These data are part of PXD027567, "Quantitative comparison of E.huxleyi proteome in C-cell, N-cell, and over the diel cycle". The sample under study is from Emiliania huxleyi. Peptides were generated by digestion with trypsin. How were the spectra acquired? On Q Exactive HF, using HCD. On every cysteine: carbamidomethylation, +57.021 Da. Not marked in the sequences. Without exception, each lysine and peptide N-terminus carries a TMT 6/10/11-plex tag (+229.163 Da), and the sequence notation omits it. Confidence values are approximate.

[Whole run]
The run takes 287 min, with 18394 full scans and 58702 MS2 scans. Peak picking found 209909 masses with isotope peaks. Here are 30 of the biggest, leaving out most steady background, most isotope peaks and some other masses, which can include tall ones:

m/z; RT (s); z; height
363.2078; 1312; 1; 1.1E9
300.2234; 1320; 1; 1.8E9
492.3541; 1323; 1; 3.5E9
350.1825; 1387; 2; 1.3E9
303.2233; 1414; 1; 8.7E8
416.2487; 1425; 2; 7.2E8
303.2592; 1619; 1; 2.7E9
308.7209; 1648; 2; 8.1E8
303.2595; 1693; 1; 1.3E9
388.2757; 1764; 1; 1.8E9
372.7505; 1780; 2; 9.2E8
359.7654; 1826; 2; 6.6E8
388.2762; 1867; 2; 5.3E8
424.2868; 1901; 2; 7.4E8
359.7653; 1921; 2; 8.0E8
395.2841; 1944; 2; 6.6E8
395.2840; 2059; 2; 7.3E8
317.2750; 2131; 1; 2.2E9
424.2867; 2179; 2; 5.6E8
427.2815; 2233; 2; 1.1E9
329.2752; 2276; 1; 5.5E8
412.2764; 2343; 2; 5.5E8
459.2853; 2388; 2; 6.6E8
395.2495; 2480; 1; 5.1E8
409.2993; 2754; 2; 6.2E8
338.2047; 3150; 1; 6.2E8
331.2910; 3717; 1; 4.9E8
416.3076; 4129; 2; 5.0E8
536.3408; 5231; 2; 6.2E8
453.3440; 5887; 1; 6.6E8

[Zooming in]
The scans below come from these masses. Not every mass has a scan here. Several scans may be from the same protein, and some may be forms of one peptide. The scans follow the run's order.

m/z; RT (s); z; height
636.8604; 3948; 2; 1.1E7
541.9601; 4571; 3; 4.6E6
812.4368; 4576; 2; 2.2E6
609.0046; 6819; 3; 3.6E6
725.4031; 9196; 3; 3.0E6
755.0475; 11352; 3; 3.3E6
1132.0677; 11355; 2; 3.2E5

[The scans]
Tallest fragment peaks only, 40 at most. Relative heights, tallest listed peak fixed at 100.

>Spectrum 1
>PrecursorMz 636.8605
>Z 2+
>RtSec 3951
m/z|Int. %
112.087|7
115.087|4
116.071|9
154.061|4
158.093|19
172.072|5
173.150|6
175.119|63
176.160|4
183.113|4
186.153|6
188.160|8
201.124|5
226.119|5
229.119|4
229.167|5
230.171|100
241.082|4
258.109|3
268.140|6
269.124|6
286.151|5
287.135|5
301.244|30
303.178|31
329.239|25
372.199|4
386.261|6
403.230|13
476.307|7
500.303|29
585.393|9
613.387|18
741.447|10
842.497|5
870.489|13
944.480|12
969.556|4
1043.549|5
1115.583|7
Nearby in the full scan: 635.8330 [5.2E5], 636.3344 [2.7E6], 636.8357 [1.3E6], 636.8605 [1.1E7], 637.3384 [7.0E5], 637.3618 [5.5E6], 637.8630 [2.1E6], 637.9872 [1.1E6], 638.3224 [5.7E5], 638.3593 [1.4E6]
Proposed sequence: VGNLQEVER
Match probability: 0.99
Annotation: 112.087 -> imm. R-NH3 | 158.093 -> y1-NH3 | 172.072 -> int(GN) | 175.119 -> y1 | 201.124 -> int(EV-CO) | 229.119 -> int(EV) | 230.171 -> whole tag | 258.109 -> int(QE) | 286.151 -> y2-H2O | 287.135 -> y2-NH3 | 301.244 -> a1 | 329.239 -> b1 | 386.261 -> b2 | 403.230 -> y3 | 500.303 -> b3 | 585.393 -> a4 | 613.387 -> b4 | 741.447 -> b5 | 842.497 -> a6 | 870.489 -> b6 | 944.480 -> y8 | 969.556 -> b7

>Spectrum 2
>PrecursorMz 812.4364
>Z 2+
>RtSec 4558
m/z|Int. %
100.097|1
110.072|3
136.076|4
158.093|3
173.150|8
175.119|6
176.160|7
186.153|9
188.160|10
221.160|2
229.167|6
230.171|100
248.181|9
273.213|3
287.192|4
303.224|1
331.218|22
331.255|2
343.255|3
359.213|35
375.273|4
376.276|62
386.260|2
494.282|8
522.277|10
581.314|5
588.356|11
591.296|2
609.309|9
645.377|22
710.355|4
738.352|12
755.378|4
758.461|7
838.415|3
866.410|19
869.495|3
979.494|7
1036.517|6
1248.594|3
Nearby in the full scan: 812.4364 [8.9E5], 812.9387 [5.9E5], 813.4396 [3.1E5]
Proposed sequence: EYSEQLGPDK
Match probability: 0.99
Annotation: 136.076 -> imm. Y | 230.171 -> whole tag | 331.218 -> a1 | 359.213 -> b1 | 376.276 -> y1 | 494.282 -> a2 | 522.277 -> b2 | 581.314 -> a3 | 588.356 -> y3 | 591.296 -> b3-H2O | 609.309 -> b3 | 645.377 -> y4 | 710.355 -> a4 | 738.352 -> b4 | 758.461 -> y5 | 838.415 -> a5 | 866.410 -> b5 | 869.495 -> y6-NH3 | 979.494 -> b6 | 1036.517 -> b7 | 1248.594 -> b9

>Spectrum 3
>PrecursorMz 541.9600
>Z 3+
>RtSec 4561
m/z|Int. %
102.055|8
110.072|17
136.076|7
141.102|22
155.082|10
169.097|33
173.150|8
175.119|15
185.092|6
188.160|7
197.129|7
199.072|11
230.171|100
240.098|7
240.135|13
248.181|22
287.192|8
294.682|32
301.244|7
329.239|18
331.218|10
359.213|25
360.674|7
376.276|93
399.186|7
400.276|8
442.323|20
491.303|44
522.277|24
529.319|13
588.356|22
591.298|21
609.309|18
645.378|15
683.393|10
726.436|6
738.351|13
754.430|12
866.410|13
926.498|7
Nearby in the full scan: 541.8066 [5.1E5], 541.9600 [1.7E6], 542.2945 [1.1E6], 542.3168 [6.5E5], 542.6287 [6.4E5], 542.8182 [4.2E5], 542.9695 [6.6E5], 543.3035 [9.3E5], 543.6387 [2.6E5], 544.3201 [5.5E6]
The same neutral mass as scan 2, in a different charge state and at about the same time. Recurring here: scan 2's b1, b2, b3, b4, b5, y1, y3 and y4.
Proposed sequence: EYSEQLGPDK
Match probability: 0.99
Annotation: 102.055 -> imm. E | 136.076 -> imm. Y | 155.082 -> int(GP) | 230.171 -> whole tag | 294.682 -> y3²⁺ | 331.218 -> a1 | 359.213 -> b1 | 376.276 -> y1 | 491.303 -> y2 | 522.277 -> b2 | 588.356 -> y3 | 591.298 -> b3-H2O | 609.309 -> b3 | 645.378 -> y4 | 738.351 -> b4 | 866.410 -> b5

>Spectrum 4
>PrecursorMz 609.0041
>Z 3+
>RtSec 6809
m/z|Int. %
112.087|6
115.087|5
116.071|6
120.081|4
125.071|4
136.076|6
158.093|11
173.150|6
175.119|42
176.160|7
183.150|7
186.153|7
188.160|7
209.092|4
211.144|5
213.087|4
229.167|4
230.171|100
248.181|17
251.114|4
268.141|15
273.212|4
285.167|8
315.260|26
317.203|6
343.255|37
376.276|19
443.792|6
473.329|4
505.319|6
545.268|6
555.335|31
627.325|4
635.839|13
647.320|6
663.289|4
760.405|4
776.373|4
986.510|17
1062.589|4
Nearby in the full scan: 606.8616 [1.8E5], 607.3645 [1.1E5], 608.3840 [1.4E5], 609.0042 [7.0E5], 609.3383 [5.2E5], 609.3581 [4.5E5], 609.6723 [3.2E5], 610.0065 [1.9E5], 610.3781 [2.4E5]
Proposed sequence: LPDQRPLINVCDR
Match probability: 0.99
Annotation: 112.087 -> imm. R-NH3 | 158.093 -> y1-NH3 | 175.119 -> y1 | 230.171 -> whole tag | 315.260 -> a1 | 343.255 -> b1 | 555.335 -> b3 | 627.325 -> y10-NH3²⁺ | 635.839 -> y10²⁺ | 663.289 -> y5 | 776.373 -> y6 | 986.510 -> y8

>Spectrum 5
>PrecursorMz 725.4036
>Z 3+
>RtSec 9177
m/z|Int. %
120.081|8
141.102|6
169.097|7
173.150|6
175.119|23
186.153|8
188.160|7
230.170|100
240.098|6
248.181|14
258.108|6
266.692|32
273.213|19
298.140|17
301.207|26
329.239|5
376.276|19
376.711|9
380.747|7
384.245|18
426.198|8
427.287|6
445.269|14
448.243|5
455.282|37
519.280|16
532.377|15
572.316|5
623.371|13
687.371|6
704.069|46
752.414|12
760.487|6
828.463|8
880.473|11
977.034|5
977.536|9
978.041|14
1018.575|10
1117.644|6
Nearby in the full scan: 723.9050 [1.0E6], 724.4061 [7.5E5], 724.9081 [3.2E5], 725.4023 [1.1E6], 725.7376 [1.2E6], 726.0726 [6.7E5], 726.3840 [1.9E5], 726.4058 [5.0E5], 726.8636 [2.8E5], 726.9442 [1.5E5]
Proposed sequence: AM[+15.9949]APAEQLVEEVEKR
Match probability: 0.99
Annotation: 175.119 -> y1 | 230.170 -> whole tag | 266.692 -> y2²⁺ | 273.213 -> a1 | 298.140 -> int(PAE) | 301.207 -> b1 | 380.747 -> y4²⁺ | 384.245 -> b2-CH4SO | 426.198 -> int(PAEQ) | 445.269 -> y5²⁺ | 448.243 -> b2 | 455.282 -> b3-CH4SO | 519.280 -> b3 | 532.377 -> y2 | 623.371 -> b5-CH4SO | 687.371 -> b5 | 704.069 -> p-CH4SO³⁺ | 752.414 -> b6-CH4SO | 760.487 -> y4 | 828.463 -> y12²⁺ | 880.473 -> b7-CH4SO | 1018.575 -> y6 | 1117.644 -> y7

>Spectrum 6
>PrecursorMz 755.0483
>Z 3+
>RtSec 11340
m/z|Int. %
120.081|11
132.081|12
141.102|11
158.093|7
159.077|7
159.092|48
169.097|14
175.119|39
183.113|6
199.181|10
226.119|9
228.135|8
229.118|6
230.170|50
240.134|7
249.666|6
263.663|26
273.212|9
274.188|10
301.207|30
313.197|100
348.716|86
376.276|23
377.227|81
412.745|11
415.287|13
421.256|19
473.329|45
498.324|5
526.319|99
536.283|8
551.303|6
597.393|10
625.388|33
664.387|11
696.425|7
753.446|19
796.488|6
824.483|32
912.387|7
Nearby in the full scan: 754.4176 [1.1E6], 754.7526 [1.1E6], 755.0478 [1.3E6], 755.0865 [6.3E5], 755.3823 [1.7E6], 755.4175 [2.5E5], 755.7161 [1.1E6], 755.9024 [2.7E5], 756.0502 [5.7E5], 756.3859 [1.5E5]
Proposed sequence: APQVAGALLDADCSEDFVR
Match probability: 0.99
Annotation: 120.081 -> imm. F | 158.093 -> y1-NH3 | 175.119 -> y1 | 228.135 -> int(VAG) | 230.170 -> whole tag | 273.212 -> a1 | 274.188 -> y2 | 301.207 -> b1 | 421.256 -> y3 | 498.324 -> a3 | 526.319 -> b3 | 536.283 -> y4 | 597.393 -> a4 | 625.388 -> b4 | 696.425 -> b5 | 753.446 -> b6 | 796.488 -> a7 | 824.483 -> b7 | 912.387 -> y7

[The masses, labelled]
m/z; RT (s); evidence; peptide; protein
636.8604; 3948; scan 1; VGNLQEVER; Clathrin heavy chain linker core motif domain-containing protein (A0A7S3SR03)
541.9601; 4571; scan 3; EYSEQLGPDK; Clathrin heavy chain linker core motif domain-containing protein (A0A7S3SR03)
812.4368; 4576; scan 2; EYSEQLGPDK; Clathrin heavy chain linker core motif domain-containing protein (A0A7S3SR03)
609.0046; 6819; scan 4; LPDQRPLINVCDR; Clathrin heavy chain linker core motif domain-containing protein (A0A7S3SR03)
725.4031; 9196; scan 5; AM[+15.9949]APAEQLVEEVEKR; Clathrin heavy chain linker core motif domain-containing protein (A0A7S3SR03)
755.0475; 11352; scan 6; APQVAGALLDADCSEDFVR; Clathrin heavy chain linker core motif domain-containing protein (A0A7S3SR03)
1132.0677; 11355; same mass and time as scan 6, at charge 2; APQVAGALLDADCSEDFVR; Clathrin heavy chain linker core motif domain-containing protein (A0A7S3SR03)

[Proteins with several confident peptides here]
- Scans 1, 2, 3, 4, 5 and 6: 5 peptides of Clathrin heavy chain linker core motif domain-containing protein (EHUX00137_LOCUS25316, A0A7S3SR03). These scans cover residues 721-730, 771-779, 801-813, 845-863 and 871-885 of its 1713 residues.